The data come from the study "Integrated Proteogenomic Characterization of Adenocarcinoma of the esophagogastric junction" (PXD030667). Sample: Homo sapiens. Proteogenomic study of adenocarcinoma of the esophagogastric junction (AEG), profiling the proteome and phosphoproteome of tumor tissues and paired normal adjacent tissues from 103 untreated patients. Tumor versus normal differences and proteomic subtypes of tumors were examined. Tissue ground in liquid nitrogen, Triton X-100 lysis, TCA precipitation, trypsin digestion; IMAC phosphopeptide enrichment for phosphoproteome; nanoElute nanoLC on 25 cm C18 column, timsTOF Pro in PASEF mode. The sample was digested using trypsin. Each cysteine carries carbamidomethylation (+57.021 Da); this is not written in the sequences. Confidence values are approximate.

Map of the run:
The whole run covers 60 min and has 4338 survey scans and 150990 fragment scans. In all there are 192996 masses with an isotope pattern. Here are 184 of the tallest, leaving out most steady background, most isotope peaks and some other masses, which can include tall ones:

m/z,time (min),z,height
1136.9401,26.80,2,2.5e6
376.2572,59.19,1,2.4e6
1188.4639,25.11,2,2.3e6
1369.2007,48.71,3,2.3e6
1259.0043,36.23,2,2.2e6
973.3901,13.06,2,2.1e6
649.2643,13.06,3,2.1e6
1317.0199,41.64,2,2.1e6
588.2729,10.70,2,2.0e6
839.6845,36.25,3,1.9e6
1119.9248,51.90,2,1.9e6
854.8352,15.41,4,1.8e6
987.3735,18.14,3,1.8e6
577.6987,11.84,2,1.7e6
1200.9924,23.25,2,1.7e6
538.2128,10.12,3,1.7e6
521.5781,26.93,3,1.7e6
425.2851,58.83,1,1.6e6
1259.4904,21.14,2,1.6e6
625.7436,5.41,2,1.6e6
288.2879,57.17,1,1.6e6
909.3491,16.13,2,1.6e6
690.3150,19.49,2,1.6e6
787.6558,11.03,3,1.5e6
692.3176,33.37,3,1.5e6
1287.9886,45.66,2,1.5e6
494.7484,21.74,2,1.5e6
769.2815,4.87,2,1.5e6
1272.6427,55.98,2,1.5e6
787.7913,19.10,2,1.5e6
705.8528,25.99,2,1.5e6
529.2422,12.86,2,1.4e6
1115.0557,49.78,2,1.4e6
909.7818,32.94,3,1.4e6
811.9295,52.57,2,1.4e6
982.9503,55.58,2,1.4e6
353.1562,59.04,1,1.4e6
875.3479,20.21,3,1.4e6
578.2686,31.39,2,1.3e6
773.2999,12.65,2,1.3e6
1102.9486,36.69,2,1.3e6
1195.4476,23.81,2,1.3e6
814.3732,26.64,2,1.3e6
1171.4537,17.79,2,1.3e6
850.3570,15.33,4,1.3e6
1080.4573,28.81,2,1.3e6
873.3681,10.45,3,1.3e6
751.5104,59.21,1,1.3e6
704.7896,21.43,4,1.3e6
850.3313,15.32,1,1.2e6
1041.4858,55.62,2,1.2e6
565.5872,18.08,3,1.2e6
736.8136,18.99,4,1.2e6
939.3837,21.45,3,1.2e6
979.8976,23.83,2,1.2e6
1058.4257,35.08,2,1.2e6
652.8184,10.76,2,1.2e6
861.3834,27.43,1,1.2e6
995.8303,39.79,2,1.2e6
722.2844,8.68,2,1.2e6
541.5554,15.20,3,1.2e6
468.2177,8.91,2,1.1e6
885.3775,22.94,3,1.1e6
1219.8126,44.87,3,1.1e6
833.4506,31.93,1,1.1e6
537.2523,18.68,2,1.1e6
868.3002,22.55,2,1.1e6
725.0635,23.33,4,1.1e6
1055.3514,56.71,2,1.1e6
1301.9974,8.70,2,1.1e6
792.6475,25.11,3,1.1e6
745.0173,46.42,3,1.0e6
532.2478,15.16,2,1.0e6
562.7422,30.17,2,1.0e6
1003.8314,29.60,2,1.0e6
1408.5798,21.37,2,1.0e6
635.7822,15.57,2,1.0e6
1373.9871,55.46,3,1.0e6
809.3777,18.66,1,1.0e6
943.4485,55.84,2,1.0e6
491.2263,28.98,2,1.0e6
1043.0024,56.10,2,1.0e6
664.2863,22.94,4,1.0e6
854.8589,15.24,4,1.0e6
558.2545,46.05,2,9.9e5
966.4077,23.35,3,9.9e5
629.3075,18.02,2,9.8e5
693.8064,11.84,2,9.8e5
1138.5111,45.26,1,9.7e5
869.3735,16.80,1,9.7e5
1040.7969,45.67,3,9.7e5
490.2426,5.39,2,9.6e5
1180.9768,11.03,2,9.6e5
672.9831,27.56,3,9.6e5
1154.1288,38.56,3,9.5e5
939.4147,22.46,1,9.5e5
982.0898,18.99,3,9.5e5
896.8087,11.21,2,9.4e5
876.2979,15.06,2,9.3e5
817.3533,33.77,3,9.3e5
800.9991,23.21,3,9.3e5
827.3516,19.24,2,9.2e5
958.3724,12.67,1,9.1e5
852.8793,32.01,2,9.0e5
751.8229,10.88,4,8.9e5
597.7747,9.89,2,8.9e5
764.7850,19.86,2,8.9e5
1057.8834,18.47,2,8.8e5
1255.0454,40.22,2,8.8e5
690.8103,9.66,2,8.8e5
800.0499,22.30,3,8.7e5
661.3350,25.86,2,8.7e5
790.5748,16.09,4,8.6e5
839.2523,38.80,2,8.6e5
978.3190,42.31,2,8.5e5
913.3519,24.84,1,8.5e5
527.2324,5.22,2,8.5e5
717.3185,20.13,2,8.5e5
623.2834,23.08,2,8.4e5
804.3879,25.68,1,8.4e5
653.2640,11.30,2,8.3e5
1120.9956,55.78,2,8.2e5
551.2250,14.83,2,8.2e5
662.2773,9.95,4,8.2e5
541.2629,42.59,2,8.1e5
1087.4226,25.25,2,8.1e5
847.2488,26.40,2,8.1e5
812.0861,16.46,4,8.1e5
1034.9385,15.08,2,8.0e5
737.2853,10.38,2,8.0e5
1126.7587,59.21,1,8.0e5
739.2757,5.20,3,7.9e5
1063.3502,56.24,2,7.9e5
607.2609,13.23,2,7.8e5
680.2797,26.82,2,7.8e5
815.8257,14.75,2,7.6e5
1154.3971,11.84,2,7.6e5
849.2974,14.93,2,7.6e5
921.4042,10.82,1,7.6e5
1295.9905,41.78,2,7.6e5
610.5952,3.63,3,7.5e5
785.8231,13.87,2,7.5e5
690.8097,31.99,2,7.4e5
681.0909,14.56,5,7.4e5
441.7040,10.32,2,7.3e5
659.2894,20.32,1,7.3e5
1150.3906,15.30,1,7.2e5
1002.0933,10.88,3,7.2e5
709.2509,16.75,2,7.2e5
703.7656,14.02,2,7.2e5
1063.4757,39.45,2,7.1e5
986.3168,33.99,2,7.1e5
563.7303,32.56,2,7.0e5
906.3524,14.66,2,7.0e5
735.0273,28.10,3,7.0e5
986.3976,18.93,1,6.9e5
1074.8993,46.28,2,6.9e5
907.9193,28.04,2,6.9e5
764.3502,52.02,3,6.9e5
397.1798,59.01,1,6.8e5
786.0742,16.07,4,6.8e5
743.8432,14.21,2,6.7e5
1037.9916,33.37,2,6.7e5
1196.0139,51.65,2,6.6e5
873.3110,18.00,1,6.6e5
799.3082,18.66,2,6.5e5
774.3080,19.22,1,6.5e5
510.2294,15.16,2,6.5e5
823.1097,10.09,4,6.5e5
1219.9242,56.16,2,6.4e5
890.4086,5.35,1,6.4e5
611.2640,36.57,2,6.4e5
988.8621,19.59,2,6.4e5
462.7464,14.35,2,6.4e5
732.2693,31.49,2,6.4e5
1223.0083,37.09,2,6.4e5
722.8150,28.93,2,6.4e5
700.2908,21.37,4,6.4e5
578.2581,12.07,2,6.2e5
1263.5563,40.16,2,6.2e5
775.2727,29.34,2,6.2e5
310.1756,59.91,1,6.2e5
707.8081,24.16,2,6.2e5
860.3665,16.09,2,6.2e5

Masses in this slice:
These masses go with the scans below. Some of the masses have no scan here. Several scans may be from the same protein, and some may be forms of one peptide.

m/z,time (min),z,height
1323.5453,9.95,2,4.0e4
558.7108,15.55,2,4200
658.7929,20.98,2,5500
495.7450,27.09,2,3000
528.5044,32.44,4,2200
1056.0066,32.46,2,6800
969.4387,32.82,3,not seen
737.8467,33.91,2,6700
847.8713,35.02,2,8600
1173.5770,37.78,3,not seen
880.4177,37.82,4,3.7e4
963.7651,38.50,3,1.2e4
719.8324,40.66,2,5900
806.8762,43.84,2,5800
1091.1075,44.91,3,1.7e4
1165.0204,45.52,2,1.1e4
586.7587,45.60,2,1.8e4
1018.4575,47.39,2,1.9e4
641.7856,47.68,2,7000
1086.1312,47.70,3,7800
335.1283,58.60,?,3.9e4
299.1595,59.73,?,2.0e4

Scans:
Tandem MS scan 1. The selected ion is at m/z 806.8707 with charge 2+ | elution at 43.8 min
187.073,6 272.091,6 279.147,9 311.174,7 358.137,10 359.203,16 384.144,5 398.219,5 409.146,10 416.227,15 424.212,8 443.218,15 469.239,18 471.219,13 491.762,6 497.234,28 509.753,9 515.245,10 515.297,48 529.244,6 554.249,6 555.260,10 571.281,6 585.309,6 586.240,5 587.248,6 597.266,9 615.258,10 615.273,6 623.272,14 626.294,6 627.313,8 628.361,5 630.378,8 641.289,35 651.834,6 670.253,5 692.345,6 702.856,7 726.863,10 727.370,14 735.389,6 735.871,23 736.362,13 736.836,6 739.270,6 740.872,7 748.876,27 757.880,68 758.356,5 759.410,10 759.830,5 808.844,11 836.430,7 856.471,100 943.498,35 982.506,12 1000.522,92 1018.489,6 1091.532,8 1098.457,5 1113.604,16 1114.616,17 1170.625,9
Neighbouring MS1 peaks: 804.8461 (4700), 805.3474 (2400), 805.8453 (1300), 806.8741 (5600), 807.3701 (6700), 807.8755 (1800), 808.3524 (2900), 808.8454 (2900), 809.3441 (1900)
Peak labels: y3 +SPR at 359.203 | y4 +G at 416.227 | y5 +V at 515.297 | y7 +MI at 759.410 | y8 +P at 856.471 | y9 +S at 943.498 | y10 +G at 1000.522 | y11 +L at 1113.604 | y12 +G at 1170.625 | b7 at 670.253 | b11 at 1098.457 | y4-18 at 398.219 | y10-18 at 982.506 | y10-18^2 at 491.762 | b6-98 at 515.245 | b8-18 at 739.270 | p-98^2 at 757.880 | int(PMIVGS) at 585.309 | y11 M+1 at 1114.616
Peptide call: TS[Phospho]SSGLGSPMIVGSPR
Assignment confidence: very weak
Next best: TSS[Phospho]SGLGSPMIVGSPR, very weak; TSSS[Phospho]GLGSPMIVGSPR, very weak; T[Phospho]SSSGLGSPMIVGSPR, very weak
The fragments leave the site open.
Protein: Myeloid-associated differentiation marker (MYADM, Q96S97)

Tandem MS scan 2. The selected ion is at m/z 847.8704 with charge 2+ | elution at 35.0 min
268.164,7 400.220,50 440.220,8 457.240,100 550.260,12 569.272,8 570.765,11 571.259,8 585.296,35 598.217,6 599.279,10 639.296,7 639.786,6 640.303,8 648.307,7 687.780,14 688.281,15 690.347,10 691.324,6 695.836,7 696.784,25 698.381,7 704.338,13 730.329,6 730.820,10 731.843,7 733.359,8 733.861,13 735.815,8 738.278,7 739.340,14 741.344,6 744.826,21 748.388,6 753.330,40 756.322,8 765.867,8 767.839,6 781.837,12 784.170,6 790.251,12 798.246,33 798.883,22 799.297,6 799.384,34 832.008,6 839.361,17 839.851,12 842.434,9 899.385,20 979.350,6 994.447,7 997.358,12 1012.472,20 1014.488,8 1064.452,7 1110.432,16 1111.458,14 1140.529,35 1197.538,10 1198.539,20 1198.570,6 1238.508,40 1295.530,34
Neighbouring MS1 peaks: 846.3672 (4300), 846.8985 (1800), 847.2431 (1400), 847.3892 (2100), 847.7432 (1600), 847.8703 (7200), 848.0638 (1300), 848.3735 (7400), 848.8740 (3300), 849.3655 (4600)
Peak labels: y4 at 400.220 | y5 +G at 457.240 | y6 +Q at 585.296 | y7 +L at 698.381 | y9 +GS at 842.434 | b6 at 738.278 | b9 +DGS at 997.358 | b10 +L at 1110.432 | b11 +Q at 1238.508 | b12 +G at 1295.530 | b13^2 +P at 696.784 | b14^2 +I at 753.330 | b15^2 +G at 781.837 | y5-17 at 440.220 | b6-98 at 640.303 | b9-98 at 899.385 | b9-18 at 979.350 | b10-98 at 1012.472 | b11-98 at 1140.529 | b11-98^2 at 570.765 | b12-98 at 1197.538 | b12-98^2 at 599.279 | b13-18^2 at 687.780 | b13-17^2 at 688.281 | b14-98^2 at 704.338 | b14-17^2 at 744.826 | p-98^2 at 798.883 | p-17^2 at 839.361 | int(GPI) at 268.164 | p-98^2 M+1 at 799.384
Peptide call: GS[Phospho]IDREDGSLQGPIGN
Assignment confidence: very strong
Protein: Focal adhesion kinase 1 (PTK2, Q05397)

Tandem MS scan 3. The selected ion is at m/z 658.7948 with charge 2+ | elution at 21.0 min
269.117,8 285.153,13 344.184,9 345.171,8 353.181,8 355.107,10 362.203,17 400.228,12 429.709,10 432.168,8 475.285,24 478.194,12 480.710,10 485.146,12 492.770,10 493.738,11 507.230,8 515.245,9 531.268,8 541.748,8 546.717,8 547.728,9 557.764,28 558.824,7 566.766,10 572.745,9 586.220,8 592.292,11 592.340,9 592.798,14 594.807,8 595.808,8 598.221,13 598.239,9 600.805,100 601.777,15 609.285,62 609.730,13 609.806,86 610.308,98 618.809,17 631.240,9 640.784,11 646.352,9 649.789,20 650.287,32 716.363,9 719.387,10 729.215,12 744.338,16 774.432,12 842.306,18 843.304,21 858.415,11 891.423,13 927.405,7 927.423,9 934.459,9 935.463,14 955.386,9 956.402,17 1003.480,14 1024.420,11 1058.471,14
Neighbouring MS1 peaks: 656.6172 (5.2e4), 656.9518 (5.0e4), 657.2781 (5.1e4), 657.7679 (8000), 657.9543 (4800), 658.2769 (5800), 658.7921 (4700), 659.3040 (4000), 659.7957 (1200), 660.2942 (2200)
Peak labels: y3 +SQK at 362.203 | y4 +L at 475.285 | y7 +DAI at 774.432 | y8 +C at 934.459 | b6 at 729.215 | b7 +I at 842.306 | b8 +L at 955.386 | b8^2 at 478.194 | y3-18 at 344.184 | y3-17 at 345.171 | y9-98 at 1003.480 | b3-98 at 285.153 | b6-98 at 631.240 | b7-98 at 744.338 | b9-18 at 1024.420 | p-98^2 at 609.806 | p-18^2 at 649.789 | p-17^2 at 650.287 | p-98^2 M+1 at 610.308
Peptide call: KSS[Phospho]CDAILSQK
Assignment confidence: moderate
Next best: KS[Phospho]SCDAILSQK, very weak
The fragments leave the site open.
Protein: Rho GTPase-activating protein 20 (ARHGAP20, Q9P2F6)

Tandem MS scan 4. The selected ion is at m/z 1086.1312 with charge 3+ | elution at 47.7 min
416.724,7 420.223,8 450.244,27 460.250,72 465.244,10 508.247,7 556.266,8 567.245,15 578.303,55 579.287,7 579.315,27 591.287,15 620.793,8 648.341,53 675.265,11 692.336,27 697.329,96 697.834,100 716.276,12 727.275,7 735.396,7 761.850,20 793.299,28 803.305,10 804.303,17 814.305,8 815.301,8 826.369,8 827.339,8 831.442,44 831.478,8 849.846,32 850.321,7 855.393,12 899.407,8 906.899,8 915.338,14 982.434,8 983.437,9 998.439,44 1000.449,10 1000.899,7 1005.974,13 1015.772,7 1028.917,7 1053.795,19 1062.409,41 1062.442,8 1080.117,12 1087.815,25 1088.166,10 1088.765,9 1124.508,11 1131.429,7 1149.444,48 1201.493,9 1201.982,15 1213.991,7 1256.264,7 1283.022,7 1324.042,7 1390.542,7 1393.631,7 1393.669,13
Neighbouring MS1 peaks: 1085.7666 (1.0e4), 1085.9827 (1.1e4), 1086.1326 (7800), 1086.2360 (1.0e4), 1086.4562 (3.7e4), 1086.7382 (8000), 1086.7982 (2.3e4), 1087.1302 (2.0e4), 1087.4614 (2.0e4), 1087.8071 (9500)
Peak labels: y4 at 460.250 | y5 +M at 591.287 | y6 +T at 692.336 | y7 +Y at 855.393 | b14^2 at 793.299 | b15^2 +I at 849.846 | b23-18^2 at 1324.042 | p-17^3 at 1080.117
Peptide call: T[Phospho]HAVSVSETDDYAEIIDEEDTYTMPSTR as its M+1 isotope
Assignment confidence: very weak
Next best: THAVS[Phospho]VSETDDYAEIIDEEDTYTMPSTR as its M+1 isotope, very weak; THAVSVS[Phospho]ETDDYAEIIDEEDTYTMPSTR as its M+1 isotope, very weak; THAVSVSETDDY[Phospho]AEIIDEEDTYTMPSTR as its M+1 isotope, very weak
The fragments leave the site open.
Protein: Focal adhesion kinase 1 (PTK2, Q05397), if the peptide is right

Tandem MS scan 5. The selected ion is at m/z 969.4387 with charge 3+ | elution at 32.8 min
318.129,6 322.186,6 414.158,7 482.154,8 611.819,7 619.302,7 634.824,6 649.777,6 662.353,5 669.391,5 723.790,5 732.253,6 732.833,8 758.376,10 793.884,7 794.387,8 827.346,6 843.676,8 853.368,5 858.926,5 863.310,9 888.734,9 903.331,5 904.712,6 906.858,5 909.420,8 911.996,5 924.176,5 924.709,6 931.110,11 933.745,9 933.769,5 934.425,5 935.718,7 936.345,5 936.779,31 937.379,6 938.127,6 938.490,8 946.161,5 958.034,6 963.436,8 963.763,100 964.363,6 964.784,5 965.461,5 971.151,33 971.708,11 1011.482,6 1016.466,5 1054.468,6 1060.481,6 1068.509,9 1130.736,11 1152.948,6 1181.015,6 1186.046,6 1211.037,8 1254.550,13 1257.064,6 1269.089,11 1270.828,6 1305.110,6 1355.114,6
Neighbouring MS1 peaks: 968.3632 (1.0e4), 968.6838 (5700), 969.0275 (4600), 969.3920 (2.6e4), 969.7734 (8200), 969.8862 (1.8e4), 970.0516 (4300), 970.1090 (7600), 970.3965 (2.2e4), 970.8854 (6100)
Peak labels: y7 at 853.368 | y13^2 at 758.376 | y14^2 +A at 793.884 | y19^2 at 1016.466 | b23^2 at 1186.046 | y21-98^2 at 1068.509 | y25-98^2 at 1305.110 | b25-98^2 at 1269.089 | p-98^3 at 936.779 | p-18^3 at 963.436 | p-17^3 at 963.763 | y14^2 M+1 at 794.387
Peptide call: QATVSWDSGGSDEAPPKPSRPGYPS[Phospho]PR
Assignment confidence: moderate
Next best: QATVSWDSGGSDEAPPKPSRPGY[Phospho]PSPR, very weak
The fragments leave the site open.
Protein: Focal adhesion kinase 1 (PTK2, Q05397)

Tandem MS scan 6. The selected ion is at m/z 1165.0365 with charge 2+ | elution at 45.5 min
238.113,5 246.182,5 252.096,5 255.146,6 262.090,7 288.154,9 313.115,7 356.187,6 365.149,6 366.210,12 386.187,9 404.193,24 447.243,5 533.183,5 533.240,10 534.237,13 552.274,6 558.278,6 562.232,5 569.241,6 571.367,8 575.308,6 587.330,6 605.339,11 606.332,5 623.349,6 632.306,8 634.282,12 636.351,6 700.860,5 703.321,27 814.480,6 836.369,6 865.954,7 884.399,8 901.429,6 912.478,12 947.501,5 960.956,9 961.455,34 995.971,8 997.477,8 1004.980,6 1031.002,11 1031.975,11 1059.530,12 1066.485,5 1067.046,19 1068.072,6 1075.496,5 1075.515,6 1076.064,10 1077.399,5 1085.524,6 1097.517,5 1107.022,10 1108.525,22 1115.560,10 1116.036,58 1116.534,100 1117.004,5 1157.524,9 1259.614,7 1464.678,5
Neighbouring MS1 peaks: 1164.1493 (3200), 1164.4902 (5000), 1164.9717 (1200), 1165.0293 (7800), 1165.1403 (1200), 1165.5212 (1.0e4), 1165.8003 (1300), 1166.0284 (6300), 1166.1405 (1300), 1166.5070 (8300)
Peak labels: y3 +CPK at 404.193 | y4 +E at 533.240 | y5 +V at 632.306 | y8 +ESL at 961.455 | y9 +N at 1075.515 | y11 +AL at 1259.614 | y17^2 at 960.956 | y19-98^2 at 1031.002 | b7-98 at 703.321 | b9-98 at 901.429 | b11-18^2 at 562.232 | p-98^2 at 1116.036 | p-98^2 M+1 at 1116.534
Peptide call: VAAS[Phospho]PKS[Phospho]PTAALNESLVECPK
Assignment confidence: moderate
Next best: VAAS[Phospho]PKSPT[Phospho]AALNESLVECPK, very weak
The fragments leave the site open.
Protein: Centrosomal protein of 55 kDa (CEP55, Q53EZ4)

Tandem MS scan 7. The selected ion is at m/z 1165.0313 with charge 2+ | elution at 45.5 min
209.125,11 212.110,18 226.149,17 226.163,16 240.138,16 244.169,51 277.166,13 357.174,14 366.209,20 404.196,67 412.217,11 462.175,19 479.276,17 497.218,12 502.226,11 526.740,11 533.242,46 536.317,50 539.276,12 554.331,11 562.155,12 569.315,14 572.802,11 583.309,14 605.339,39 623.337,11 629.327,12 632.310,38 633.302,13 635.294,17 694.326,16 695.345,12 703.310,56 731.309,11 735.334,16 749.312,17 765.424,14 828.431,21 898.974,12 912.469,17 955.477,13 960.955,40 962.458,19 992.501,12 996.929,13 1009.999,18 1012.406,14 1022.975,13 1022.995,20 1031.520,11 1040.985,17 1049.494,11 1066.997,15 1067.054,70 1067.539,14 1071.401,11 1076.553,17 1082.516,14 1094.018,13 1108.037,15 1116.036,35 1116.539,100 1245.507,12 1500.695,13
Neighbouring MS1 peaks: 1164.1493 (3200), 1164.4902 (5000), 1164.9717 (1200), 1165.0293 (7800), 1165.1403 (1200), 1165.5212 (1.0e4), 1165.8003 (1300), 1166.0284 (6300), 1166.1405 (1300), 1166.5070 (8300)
Peak labels: y2 +PK at 244.169 | y3 +C at 404.196 | y4 +E at 533.242 | y5 +V at 632.310 | y17^2 at 960.955 | b14^2 at 749.312 | b6-98 at 536.317 | b7-98 at 703.310 | p-98^2 at 1116.036
Peptide call: VAAS[Phospho]PKS[Phospho]PTAALNESLVECPK
Assignment confidence: strong
Protein: Centrosomal protein of 55 kDa (CEP55, Q53EZ4)

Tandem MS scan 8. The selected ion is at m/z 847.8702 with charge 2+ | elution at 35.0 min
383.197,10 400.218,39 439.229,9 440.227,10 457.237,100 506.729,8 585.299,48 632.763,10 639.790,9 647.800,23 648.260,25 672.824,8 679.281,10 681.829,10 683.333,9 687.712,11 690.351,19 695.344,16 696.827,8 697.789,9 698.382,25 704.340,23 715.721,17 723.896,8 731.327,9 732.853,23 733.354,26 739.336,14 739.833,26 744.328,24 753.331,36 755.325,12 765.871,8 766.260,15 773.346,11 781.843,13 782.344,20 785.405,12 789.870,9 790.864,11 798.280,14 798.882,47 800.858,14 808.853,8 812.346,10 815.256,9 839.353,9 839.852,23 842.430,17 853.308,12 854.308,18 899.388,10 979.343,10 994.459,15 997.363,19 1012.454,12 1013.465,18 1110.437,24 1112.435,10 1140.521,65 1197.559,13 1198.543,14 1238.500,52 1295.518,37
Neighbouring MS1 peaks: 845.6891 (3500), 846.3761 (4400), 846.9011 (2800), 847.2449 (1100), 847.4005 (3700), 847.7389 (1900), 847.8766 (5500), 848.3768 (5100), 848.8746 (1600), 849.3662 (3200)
Same precursor as scan 2 and at about the same time. The peaks in common include that scan's b12, b14^2, b15^2, y4, y5, y6, y7 and y9.
Peak labels: y4 at 400.218 | y5 +G at 457.237 | y6 +Q at 585.299 | y7 +L at 698.382 | y8 +S at 785.405 | y9 +G at 842.430 | b7 at 853.308 | b9 +GS at 997.363 | b10 +L at 1110.437 | b11 +Q at 1238.500 | b12 +G at 1295.518 | b12^2 at 648.260 | b14^2 +PI at 753.331 | b15^2 +G at 781.843 | y4-17 at 383.197 | b7-98 at 755.325 | b8-98 at 812.346 | b9-98 at 899.388 | b9-18 at 979.343 | b10-98 at 1012.454 | b10-98^2 at 506.729 | b11-98 at 1140.521 | b12-98 at 1197.559 | b13-98^2 at 647.800 | b14-98^2 at 704.340 | b14-18^2 at 744.328 | b15-98^2 at 732.853 | p-98^2 at 798.882 | p-17^2 at 839.353 | b15-98^2 M+1 at 733.354 | b15^2 M+1 at 782.344
Peptide call: GS[Phospho]IDREDGSLQGPIGN
Assignment confidence: very strong
Protein: Focal adhesion kinase 1 (PTK2, Q05397)

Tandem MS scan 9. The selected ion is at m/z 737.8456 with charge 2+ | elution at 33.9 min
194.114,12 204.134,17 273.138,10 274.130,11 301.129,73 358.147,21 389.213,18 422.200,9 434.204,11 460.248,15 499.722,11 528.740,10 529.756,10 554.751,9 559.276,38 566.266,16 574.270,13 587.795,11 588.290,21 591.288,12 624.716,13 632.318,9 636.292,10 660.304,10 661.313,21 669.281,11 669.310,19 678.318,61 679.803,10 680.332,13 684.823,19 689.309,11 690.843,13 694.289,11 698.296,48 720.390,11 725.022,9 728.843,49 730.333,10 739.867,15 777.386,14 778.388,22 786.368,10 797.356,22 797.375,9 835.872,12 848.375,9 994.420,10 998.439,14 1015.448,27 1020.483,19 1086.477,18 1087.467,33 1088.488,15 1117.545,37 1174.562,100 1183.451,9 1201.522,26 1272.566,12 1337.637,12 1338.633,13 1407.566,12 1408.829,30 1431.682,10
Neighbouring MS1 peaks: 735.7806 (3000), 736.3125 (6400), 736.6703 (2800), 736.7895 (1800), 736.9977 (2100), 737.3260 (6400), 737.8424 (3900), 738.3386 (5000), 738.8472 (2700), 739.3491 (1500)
Peak labels: y2 +GK at 204.134 | y4 +NA at 389.213 | y5 +A at 460.248 | y6 +M at 591.288 | y7 +S at 678.318 | y8 +V at 777.386 | y10 +GW at 1020.483 | y11 +P at 1117.545 | y11^2 at 559.276 | y12 +G at 1174.562 | y12^2 at 587.795 | y13 +Y at 1337.637 | y13^2 at 669.310 | b2 +HY at 301.129 | b3 +G at 358.147 | b6 +PGW at 698.296 | b7 +V at 797.375 | b9 +SM at 1015.448 | b10 +A at 1086.477 | b12^2 +NA at 636.292 | y6-17 at 574.270 | y7-18 at 660.304 | a2 at 273.138 | p-18^2 at 728.843 | y13 M+1 at 1338.633
Peptide call: HYGPGWVSMANAGK
Assignment confidence: very strong
Protein: Peptidyl-prolyl cis-trans isomerase B (PPIB, P23284)

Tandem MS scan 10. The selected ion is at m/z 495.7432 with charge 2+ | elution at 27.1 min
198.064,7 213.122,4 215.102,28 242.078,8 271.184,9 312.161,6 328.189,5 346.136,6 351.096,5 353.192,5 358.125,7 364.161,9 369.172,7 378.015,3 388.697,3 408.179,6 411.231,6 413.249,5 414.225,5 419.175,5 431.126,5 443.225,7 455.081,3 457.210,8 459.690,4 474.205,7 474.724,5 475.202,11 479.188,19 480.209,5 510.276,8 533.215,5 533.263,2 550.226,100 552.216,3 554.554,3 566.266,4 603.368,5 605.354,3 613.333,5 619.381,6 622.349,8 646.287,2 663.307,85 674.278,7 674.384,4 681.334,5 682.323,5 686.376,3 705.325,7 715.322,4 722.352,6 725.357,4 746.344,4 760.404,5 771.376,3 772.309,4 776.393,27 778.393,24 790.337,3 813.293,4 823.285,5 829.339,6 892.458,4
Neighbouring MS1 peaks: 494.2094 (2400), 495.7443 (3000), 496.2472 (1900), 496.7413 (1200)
Peak labels: y3 +CGK at 364.161 | y4 +D at 479.188 | y5 +A at 550.226 | y6 +I at 663.307 | y7 +I at 776.393 | y7^2 at 388.697 | b2 +DV at 215.102 | b3 +I at 328.189 | y6-17 at 646.287
Peptide call: DVIIADCGK
Assignment confidence: very strong
Protein: Peptidyl-prolyl cis-trans isomerase B (PPIB, P23284)

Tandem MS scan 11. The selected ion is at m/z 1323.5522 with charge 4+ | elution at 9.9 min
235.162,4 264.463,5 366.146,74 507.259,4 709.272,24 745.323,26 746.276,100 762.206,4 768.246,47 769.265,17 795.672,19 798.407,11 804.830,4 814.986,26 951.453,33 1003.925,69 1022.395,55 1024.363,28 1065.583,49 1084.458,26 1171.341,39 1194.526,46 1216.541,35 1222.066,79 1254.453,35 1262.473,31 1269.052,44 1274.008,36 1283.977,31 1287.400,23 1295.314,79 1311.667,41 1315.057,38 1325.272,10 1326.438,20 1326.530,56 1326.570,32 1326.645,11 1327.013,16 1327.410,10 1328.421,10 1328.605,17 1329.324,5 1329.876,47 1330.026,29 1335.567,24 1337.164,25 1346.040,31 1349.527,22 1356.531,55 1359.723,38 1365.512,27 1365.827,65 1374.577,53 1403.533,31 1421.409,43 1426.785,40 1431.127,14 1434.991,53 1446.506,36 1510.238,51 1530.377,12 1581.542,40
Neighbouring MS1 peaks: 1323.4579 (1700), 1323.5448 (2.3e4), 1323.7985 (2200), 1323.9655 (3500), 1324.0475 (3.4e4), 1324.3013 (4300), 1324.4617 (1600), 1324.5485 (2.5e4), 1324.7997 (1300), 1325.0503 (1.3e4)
Peak labels: no assignments
Peptide call: unidentified

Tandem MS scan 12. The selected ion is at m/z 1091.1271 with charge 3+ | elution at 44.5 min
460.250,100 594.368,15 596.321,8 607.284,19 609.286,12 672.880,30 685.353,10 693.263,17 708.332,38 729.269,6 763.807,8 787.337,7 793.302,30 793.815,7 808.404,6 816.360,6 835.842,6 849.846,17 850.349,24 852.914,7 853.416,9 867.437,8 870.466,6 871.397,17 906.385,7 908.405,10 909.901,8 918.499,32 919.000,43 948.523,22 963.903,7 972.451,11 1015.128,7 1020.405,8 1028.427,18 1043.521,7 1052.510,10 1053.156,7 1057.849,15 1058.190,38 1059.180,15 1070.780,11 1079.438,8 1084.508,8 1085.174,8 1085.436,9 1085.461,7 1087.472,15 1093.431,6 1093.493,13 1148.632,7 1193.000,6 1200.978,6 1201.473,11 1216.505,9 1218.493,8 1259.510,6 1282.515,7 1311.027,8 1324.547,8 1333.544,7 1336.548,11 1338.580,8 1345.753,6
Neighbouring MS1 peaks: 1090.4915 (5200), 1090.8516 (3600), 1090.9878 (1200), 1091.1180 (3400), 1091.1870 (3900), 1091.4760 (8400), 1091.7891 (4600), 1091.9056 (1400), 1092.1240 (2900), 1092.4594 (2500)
Peak labels: y4 at 460.250 | y5 +M[Oxidation] at 607.284 | y6 +T at 708.332 | y7 +Y at 871.397 | y8 +T at 972.451 | y9 +D at 1087.472 | y10 +E at 1216.505 | y13^2 +IDE at 787.337 | y15^2 +EI at 908.405 | b12^2 at 693.263 | b14^2 +AE at 793.302 | b15^2 +I at 849.846 | b16^2 +I at 906.385 | b17^2 +D at 963.903 | b18^2 +E at 1028.427 | b21^2 +EDT at 1200.978 | b22^2 +Y at 1282.515 | p-17^3 at 1085.436 | b15^2 M+1 at 850.349 | b21^2 M+1 at 1201.473
Peptide call: THAVSVSETDDY[Phospho]AEIIDEEDTYTM[Oxidation]PSTR
Assignment confidence: weak
Next best: T[Phospho]HAVSVSETDDYAEIIDEEDTYTM[Oxidation]PSTR, very weak; THAVS[Phospho]VSETDDYAEIIDEEDTYTM[Oxidation]PSTR, very weak; THAVSVS[Phospho]ETDDYAEIIDEEDTYTM[Oxidation]PSTR, very weak
The fragments leave the site open.
Protein: Focal adhesion kinase 1 (PTK2, Q05397)

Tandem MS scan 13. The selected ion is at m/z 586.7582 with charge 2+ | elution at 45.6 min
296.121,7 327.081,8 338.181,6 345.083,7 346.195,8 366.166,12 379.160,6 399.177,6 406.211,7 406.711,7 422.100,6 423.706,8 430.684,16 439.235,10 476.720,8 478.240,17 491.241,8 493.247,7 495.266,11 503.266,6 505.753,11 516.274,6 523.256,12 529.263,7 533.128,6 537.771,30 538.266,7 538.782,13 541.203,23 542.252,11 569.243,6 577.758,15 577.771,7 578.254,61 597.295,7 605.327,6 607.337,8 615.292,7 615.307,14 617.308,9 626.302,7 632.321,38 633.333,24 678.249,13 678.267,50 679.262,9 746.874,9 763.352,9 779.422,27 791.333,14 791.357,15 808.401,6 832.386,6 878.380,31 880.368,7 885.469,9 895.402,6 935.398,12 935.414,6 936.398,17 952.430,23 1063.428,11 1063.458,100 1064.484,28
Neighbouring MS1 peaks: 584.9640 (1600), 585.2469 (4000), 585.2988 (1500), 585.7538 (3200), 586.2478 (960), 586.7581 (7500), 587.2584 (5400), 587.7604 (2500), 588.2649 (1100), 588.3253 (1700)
Peak labels: no assignments
Peptide call: unknown

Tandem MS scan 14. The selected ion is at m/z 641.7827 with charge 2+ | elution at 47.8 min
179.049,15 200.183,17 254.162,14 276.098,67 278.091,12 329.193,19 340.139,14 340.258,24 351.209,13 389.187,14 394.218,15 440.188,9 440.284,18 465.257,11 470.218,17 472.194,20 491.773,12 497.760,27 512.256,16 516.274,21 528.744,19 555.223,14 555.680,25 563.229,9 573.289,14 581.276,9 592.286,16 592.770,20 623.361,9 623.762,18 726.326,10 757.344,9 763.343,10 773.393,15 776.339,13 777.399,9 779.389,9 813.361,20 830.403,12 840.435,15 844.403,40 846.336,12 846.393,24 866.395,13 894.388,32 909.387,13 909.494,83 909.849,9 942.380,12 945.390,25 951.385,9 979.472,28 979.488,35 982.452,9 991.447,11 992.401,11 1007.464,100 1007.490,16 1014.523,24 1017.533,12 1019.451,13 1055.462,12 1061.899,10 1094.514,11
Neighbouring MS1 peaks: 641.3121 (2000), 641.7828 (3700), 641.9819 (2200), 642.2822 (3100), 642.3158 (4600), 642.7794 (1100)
Peak labels: y1 +C at 179.049 | y2 +P at 276.098 | y3 +L at 389.187 | b2 +RP at 254.162 | b5 +S[Phospho]AA at 563.229 | b7 +SL at 763.343 | b8 +M at 894.388 | b9 +L at 1007.464 | y8-18 at 844.403 | b4-98 at 394.218 | b5-98 at 465.257 | b9-98 at 909.494 | a8 at 866.395 | a9 at 979.472
Peptide call: RPS[Phospho]AASLMLPC
Assignment confidence: very strong
Protein: Isoform 2 of 6-phosphofructo-2-kinase/fructose-2,6-bisphosphatase 2 (PFKFB2, O60825-2)

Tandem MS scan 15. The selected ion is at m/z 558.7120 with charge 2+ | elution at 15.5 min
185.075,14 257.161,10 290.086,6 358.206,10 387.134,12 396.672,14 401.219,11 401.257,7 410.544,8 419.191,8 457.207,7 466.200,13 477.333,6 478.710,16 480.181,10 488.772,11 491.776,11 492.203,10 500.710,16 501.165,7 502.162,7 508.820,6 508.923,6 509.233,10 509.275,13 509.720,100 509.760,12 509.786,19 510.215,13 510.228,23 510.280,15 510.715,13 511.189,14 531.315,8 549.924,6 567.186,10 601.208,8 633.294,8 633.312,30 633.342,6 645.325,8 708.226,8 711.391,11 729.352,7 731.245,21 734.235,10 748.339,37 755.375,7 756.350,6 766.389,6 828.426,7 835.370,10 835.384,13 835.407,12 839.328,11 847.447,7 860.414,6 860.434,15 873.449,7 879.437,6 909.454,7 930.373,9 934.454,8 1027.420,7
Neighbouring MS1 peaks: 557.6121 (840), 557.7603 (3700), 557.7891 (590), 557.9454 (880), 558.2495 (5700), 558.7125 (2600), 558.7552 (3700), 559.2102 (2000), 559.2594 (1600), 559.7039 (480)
Peak labels: y5 at 633.312 | y6 +D at 748.339 | y7 +S at 835.384 | b6-98 at 501.165 | b8-98 at 731.245 | p-98^2 at 509.720
Peptide call: GS[Phospho]GSDDTELR
Assignment confidence: strong
Next best: GSGS[Phospho]DDTELR, very weak
The fragments leave the site open.
Protein: Protein CASP (CUX1, Q13948)

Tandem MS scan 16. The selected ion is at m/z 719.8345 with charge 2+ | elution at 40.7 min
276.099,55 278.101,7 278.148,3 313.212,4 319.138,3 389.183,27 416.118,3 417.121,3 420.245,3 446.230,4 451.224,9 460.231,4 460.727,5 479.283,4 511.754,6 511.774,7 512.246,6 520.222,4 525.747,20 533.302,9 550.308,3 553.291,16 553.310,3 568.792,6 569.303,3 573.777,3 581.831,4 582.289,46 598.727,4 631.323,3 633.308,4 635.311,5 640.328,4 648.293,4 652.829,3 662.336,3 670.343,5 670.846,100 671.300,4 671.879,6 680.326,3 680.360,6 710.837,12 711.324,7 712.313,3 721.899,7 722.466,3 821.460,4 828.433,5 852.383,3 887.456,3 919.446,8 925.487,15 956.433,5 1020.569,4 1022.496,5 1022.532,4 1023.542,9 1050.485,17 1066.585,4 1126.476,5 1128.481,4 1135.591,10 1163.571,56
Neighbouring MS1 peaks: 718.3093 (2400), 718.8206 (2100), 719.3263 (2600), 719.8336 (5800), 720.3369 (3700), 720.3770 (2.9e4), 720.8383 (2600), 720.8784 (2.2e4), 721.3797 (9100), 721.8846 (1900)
Compared with scan 14, this peptide measures about 156.10 Da heavier. The peaks in common include scan 14's y2 and y3. Shifted by that mass: scan 14's b7 to 919.446 (b8 here), b8 to 1050.485 (b9 here), b9 to 1163.571 (b10 here).
Peak labels: y2 +PC at 276.099 | y3 +L at 389.183 | y4 +M at 520.222 | y5 +L at 633.308 | b2 +RR at 313.212 | b5 +PS[Phospho]A at 648.293 | b8 +ASL at 919.446 | b8^2 at 460.231 | b9 +M at 1050.485 | b9^2 at 525.747 | b10 +L at 1163.571 | b10^2 at 582.289 | b4-98 at 479.283 | b8-18^2 at 451.224 | b10-98^2 at 533.302 | b10-17^2 at 573.777 | b11-98^2 at 581.831 | a9 at 1022.496 | p-98^2 at 670.846 | p-18^2 at 710.837 | p-17^2 at 711.324
Peptide call: RRPS[Phospho]AASLMLPC
Assignment confidence: strong
Next best: RRPSAAS[Phospho]LMLPC, very weak
The fragments leave the site open.
Protein: Isoform 2 of 6-phosphofructo-2-kinase/fructose-2,6-bisphosphatase 2 (PFKFB2, O60825-2)

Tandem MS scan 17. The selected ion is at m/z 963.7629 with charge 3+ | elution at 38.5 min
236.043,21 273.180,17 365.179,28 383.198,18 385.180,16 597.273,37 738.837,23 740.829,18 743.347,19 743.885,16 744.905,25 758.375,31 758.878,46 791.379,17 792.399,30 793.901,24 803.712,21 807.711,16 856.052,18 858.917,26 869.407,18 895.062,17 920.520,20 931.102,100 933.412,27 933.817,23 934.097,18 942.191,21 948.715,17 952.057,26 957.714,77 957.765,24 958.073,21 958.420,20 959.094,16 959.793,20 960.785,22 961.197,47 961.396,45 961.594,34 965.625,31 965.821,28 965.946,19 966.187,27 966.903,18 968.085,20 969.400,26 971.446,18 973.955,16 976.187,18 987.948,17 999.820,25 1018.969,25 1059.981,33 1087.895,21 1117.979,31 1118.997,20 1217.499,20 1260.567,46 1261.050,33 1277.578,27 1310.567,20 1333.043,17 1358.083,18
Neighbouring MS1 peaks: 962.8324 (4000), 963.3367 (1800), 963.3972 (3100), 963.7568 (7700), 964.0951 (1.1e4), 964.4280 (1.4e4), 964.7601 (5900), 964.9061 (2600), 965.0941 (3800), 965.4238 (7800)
Peak labels: y10^2 at 597.273 | y13^2 +PPK at 758.375 | y14^2 +A at 793.901 | y18^2 at 987.948 | y20^2 +SG at 1059.981 | b4 at 383.198 | b20^2 at 1018.969 | b23^2 +PGY[Phospho] at 1217.499 | b26^2 +PSP at 1358.083 | b4-18 at 365.179 | p-98^3 at 931.102 | p-18^3 at 957.765 | p-17^3 at 958.073 | y13^2 M+1 at 758.878
Peptide call: [Gln->pyro-Glu]-QATVSWDSGGSDEAPPKPSRPGY[Phospho]PSPR
Assignment confidence: moderate
Next best: [Gln->pyro-Glu]-QATVSWDSGGSDEAPPKPSRPGYPS[Phospho]PR, very weak
The fragments leave the site open.
Protein: Focal adhesion kinase 1 (PTK2, Q05397)

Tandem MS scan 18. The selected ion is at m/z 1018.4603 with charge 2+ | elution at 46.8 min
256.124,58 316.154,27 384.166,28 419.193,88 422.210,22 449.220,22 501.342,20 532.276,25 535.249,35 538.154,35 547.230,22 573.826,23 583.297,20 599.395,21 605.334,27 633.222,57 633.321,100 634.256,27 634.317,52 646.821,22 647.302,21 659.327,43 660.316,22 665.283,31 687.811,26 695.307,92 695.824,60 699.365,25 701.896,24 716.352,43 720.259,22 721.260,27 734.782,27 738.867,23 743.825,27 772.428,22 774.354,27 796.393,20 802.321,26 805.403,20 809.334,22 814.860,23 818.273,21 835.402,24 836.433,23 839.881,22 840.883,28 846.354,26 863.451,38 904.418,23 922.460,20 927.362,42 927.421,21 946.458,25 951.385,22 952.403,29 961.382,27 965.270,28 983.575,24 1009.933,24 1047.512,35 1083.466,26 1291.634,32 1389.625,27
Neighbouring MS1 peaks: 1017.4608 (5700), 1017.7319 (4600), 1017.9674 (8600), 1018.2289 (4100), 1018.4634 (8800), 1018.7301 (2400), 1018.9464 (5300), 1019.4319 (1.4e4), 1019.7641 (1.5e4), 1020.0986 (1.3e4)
Peak labels: y6 at 633.321 | y8 +HT[Phospho] at 951.385 | y12 at 1389.625 | y12^2 at 695.307 | b4 at 419.193 | b5 +L at 532.276 | b6 +D at 647.302 | y7-98 at 716.352 | y12-98 at 1291.634 | y13-18^2 at 743.825 | p-17^2 at 1009.933
Peptide call: [Acetyl]-AAAYLDPNLNHT[Phospho]PNSSTK
Assignment confidence: strong
Protein: Focal adhesion kinase 1 (PTK2, Q05397)

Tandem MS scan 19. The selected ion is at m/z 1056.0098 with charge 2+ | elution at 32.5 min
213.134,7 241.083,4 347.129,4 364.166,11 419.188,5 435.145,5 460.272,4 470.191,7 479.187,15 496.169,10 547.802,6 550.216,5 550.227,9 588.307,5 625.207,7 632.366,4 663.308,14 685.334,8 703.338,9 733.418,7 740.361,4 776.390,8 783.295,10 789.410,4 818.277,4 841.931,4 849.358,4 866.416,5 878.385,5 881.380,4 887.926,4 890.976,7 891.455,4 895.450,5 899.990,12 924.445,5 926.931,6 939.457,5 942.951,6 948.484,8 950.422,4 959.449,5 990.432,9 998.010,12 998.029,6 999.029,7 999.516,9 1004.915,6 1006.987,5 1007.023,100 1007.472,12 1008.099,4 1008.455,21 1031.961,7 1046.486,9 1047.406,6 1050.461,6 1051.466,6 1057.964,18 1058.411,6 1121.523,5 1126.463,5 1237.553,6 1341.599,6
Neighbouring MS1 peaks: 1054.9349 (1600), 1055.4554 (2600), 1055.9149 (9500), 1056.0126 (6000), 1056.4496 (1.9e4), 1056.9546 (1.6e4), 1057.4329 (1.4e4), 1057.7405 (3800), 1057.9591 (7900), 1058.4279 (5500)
Relative to scan 10, the neutral mass is about 1120.53 Da heavier. Recurring here: scan 10's y3, y4, y5, y6 and y7.
Peak labels: y3 +CGK at 364.166 | y4 +D at 479.187 | y5 +A at 550.227 | y6 +I at 663.308 | y7 +I at 776.390 | b6 at 783.295 | b9 +PLK at 1121.523 | b8-98 at 895.450 | p-98^2 at 1007.023
Peptide call: T[Phospho]DSRDKPLKDVIIADCGK
Assignment confidence: moderate
Next best: TDS[Phospho]RDKPLKDVIIADCGK, very weak
The fragments leave the site open.
Protein: Peptidyl-prolyl cis-trans isomerase B (PPIB, P23284)

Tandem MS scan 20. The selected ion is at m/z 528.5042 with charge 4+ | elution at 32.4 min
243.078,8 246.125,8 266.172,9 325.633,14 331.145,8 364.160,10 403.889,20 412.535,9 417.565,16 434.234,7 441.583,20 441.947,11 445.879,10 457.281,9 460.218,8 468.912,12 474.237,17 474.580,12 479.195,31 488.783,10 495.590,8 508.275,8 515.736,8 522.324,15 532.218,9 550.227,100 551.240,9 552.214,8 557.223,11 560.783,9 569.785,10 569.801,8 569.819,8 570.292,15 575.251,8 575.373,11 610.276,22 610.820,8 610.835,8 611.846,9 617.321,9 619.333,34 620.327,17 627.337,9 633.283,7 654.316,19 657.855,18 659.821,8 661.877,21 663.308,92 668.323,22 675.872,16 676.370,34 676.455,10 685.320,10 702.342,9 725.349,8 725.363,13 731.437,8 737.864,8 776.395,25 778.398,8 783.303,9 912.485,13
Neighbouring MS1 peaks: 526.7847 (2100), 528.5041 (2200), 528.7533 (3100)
Relative to scan 10, the neutral mass is about 1120.52 Da heavier. Recurring here: that scan's y3, y4, y5, y6 and y7.
Peak labels: y3 +CGK at 364.160 | y4 +D at 479.195 | y5 +A at 550.227 | y6 +I at 663.308 | y7 +I at 776.395 | b6 at 783.303 | b11^2 at 668.323 | b11^3 at 445.879 | y5-18 at 532.218 | b5-98 at 557.223 | b6-98 at 685.320 | b10-98^2 at 569.801 | b10-17^2 at 610.276 | b11-98^2 at 619.333 | b12-98^2 at 675.872
Peptide call: TDS[Phospho]RDKPLKDVIIADCGK
Assignment confidence: weak
Next best: T[Phospho]DSRDKPLKDVIIADCGK, very weak
The fragments leave the site open.
Protein: Peptidyl-prolyl cis-trans isomerase B (PPIB, P23284)

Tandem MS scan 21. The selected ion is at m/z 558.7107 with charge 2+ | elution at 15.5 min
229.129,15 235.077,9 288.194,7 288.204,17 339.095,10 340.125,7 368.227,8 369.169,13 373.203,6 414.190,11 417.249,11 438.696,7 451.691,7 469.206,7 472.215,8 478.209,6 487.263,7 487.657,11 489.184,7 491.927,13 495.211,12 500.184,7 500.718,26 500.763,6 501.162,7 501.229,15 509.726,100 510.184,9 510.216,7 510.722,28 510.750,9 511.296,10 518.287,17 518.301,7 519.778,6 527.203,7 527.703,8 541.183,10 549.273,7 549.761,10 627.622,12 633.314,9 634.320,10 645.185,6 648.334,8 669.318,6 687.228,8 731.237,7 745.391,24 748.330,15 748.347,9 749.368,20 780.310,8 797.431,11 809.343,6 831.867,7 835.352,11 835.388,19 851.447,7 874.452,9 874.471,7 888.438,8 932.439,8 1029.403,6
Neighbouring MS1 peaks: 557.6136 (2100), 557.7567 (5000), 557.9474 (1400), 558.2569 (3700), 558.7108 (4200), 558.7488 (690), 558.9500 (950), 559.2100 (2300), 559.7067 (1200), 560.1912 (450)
The same precursor as scan 15 and at about the same time. Shared peaks include that scan's y5, y6 and y7.
Peak labels: y2 +LR at 288.204 | y3 +E at 417.249 | y4 +T at 518.287 | y5 +D at 633.314 | y6 +D at 748.347 | y7 +S at 835.388 | b6-98 at 501.162 | b8-98 at 731.237 | p-98^2 at 509.726
Peptide call: GS[Phospho]GSDDTELR
Assignment confidence: strong
Next best: GSGS[Phospho]DDTELR, very weak
The fragments leave the site open.
Protein: Protein CASP (CUX1, Q13948)

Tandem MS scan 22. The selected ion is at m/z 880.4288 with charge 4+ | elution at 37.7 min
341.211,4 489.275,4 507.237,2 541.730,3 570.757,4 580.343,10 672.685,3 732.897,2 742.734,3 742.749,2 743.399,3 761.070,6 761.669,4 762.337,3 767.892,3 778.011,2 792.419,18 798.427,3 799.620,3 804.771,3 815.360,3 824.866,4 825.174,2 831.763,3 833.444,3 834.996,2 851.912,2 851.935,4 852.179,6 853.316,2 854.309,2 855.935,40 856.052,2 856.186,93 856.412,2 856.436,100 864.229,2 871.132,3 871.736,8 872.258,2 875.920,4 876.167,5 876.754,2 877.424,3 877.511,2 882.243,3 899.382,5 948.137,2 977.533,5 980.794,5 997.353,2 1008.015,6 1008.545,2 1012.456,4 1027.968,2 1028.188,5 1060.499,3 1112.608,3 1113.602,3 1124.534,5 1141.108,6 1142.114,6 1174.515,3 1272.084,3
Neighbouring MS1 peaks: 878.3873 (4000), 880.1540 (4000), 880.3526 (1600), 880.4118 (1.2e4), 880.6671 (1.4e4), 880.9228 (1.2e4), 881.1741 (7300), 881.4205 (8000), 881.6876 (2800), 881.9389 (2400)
Peak labels: y6 at 580.343 | y8 +PD at 792.419 | y10 +GK at 977.533 | y10^2 at 489.275 | y14^2 at 732.897 | y21^2 at 1112.608 | y22^2 +G at 1141.108 | y22^3 at 761.070 | b7 at 853.316 | b9 +GS at 997.353 | b19^2 at 1027.968 | b9-98 at 899.382 | b10-98 at 1012.456 | b11-98^2 at 570.757 | b20-98^2 at 1060.499 | b21-98^2 at 1124.534 | p-98^4 at 855.935 | p-18^4 at 875.920 | p-17^4 at 876.167 | p-98^4 M+1 at 856.186 | p-98^4 M+2 at 856.436
Peptide call: GS[Phospho]IDREDGSLQGPIGNQHIYQPVGKPDPAAPPK
Assignment confidence: moderate
Next best: GSIDREDGS[Phospho]LQGPIGNQHIYQPVGKPDPAAPPK, very weak
The fragments leave the site open.
Protein: Focal adhesion kinase 1 (PTK2, Q05397)

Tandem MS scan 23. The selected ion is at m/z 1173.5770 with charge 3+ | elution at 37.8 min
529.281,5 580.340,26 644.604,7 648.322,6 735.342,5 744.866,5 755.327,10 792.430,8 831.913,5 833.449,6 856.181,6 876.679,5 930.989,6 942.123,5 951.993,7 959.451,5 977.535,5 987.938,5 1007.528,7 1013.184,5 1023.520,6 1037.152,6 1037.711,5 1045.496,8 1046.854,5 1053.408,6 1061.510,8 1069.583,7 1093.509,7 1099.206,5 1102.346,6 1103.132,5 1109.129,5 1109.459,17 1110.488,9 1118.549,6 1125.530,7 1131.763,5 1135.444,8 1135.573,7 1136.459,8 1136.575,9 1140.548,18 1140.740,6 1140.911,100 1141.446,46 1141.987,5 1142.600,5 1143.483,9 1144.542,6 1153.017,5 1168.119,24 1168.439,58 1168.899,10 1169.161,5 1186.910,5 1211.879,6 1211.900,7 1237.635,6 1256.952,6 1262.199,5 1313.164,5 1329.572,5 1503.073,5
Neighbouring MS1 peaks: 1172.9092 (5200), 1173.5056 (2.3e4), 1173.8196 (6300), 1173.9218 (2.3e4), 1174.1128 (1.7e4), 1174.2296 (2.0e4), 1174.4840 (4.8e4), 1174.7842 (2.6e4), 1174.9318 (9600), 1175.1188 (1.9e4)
Peak labels: y6 at 580.340 | y8 +PD at 792.430 | y10 +GK at 977.535 | y19^2 at 1007.528 | b7-98 at 755.327 | b11-98 at 1140.548 | p-98^3 at 1140.911
Peptide call: GS[Phospho]IDREDGSLQGPIGNQHIYQPVGKPDPAAPPK
Assignment confidence: very weak
Next best: GSIDREDGS[Phospho]LQGPIGNQHIYQPVGKPDPAAPPK, very weak; GSIDREDGSLQGPIGNQHIY[Phospho]QPVGKPDPAAPPK, very weak
The fragments leave the site open.
Protein: Focal adhesion kinase 1 (PTK2, Q05397), if the peptide is right

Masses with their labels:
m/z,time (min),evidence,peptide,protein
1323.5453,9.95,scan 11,unknown,-
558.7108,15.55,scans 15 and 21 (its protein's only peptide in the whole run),GS[Phospho]GSDDTELR (site uncertain),CUX1 (rests on one peptide)
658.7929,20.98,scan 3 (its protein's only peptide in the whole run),KSS[Phospho]CDAILSQK (site uncertain),ARHGAP20 (rests on one peptide)
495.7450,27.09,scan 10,DVIIADCGK,PPIB
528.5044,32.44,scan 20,TDS[Phospho]RDKPLKDVIIADCGK (site uncertain),PPIB
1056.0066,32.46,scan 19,T[Phospho]DSRDKPLKDVIIADCGK (site uncertain),PPIB
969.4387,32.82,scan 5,QATVSWDSGGSDEAPPKPSRPGYPS[Phospho]PR (site uncertain),PTK2
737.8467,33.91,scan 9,HYGPGWVSMANAGK,PPIB
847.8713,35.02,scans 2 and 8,GS[Phospho]IDREDGSLQGPIGN,PTK2
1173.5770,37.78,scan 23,GS[Phospho]IDREDGSLQGPIGNQHIYQPVGKPDPAAPPK (only a guess),"PTK2, if the peptide is right"
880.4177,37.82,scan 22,GS[Phospho]IDREDGSLQGPIGNQHIYQPVGKPDPAAPPK (site uncertain),PTK2
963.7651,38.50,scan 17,[Gln->pyro-Glu]-QATVSWDSGGSDEAPPKPSRPGY[Phospho]PSPR (site uncertain),PTK2
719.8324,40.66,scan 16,RRPS[Phospho]AASLMLPC (site uncertain),PFKFB2
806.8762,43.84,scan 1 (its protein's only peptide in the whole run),TS[Phospho]SSGLGSPMIVGSPR (site uncertain),MYADM (rests on one peptide)
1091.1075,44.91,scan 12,THAVSVSETDDY[Phospho]AEIIDEEDTYTM[Oxidation]PSTR (site uncertain),PTK2
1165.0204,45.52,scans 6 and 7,VAAS[Phospho]PKS[Phospho]PTAALNESLVECPK,CEP55
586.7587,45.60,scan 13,unknown,-
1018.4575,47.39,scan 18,[Acetyl]-AAAYLDPNLNHT[Phospho]PNSSTK,PTK2
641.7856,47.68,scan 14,RPS[Phospho]AASLMLPC,PFKFB2
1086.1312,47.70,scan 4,T[Phospho]HAVSVSETDDYAEIIDEEDTYTMPSTR as its M+1 isotope (only a guess),"PTK2, if the peptide is right"
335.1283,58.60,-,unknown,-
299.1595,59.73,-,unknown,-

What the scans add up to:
- Scans 2, 5, 8, 12, 17, 18 and 22: 5 peptides of Focal adhesion kinase 1 (PTK2, Q05397). These scans cover residues 2-19, 386-413, 698-724 and 842-874 of its 1052 residues. Scans 4 and 23 may belong here too.
- Scans 9, 10, 19 and 20: 3 peptides of Peptidyl-prolyl cis-trans isomerase B (PPIB, P23284). These scans cover residues 132-145 and 187-204 of its 216 residues.
- Scans 14 and 16: 2 peptides of Isoform 2 of 6-phosphofructo-2-kinase/fructose-2,6-bisphosphatase 2 (PFKFB2, O60825-2). These scans cover residues 460-471 of its 471 residues.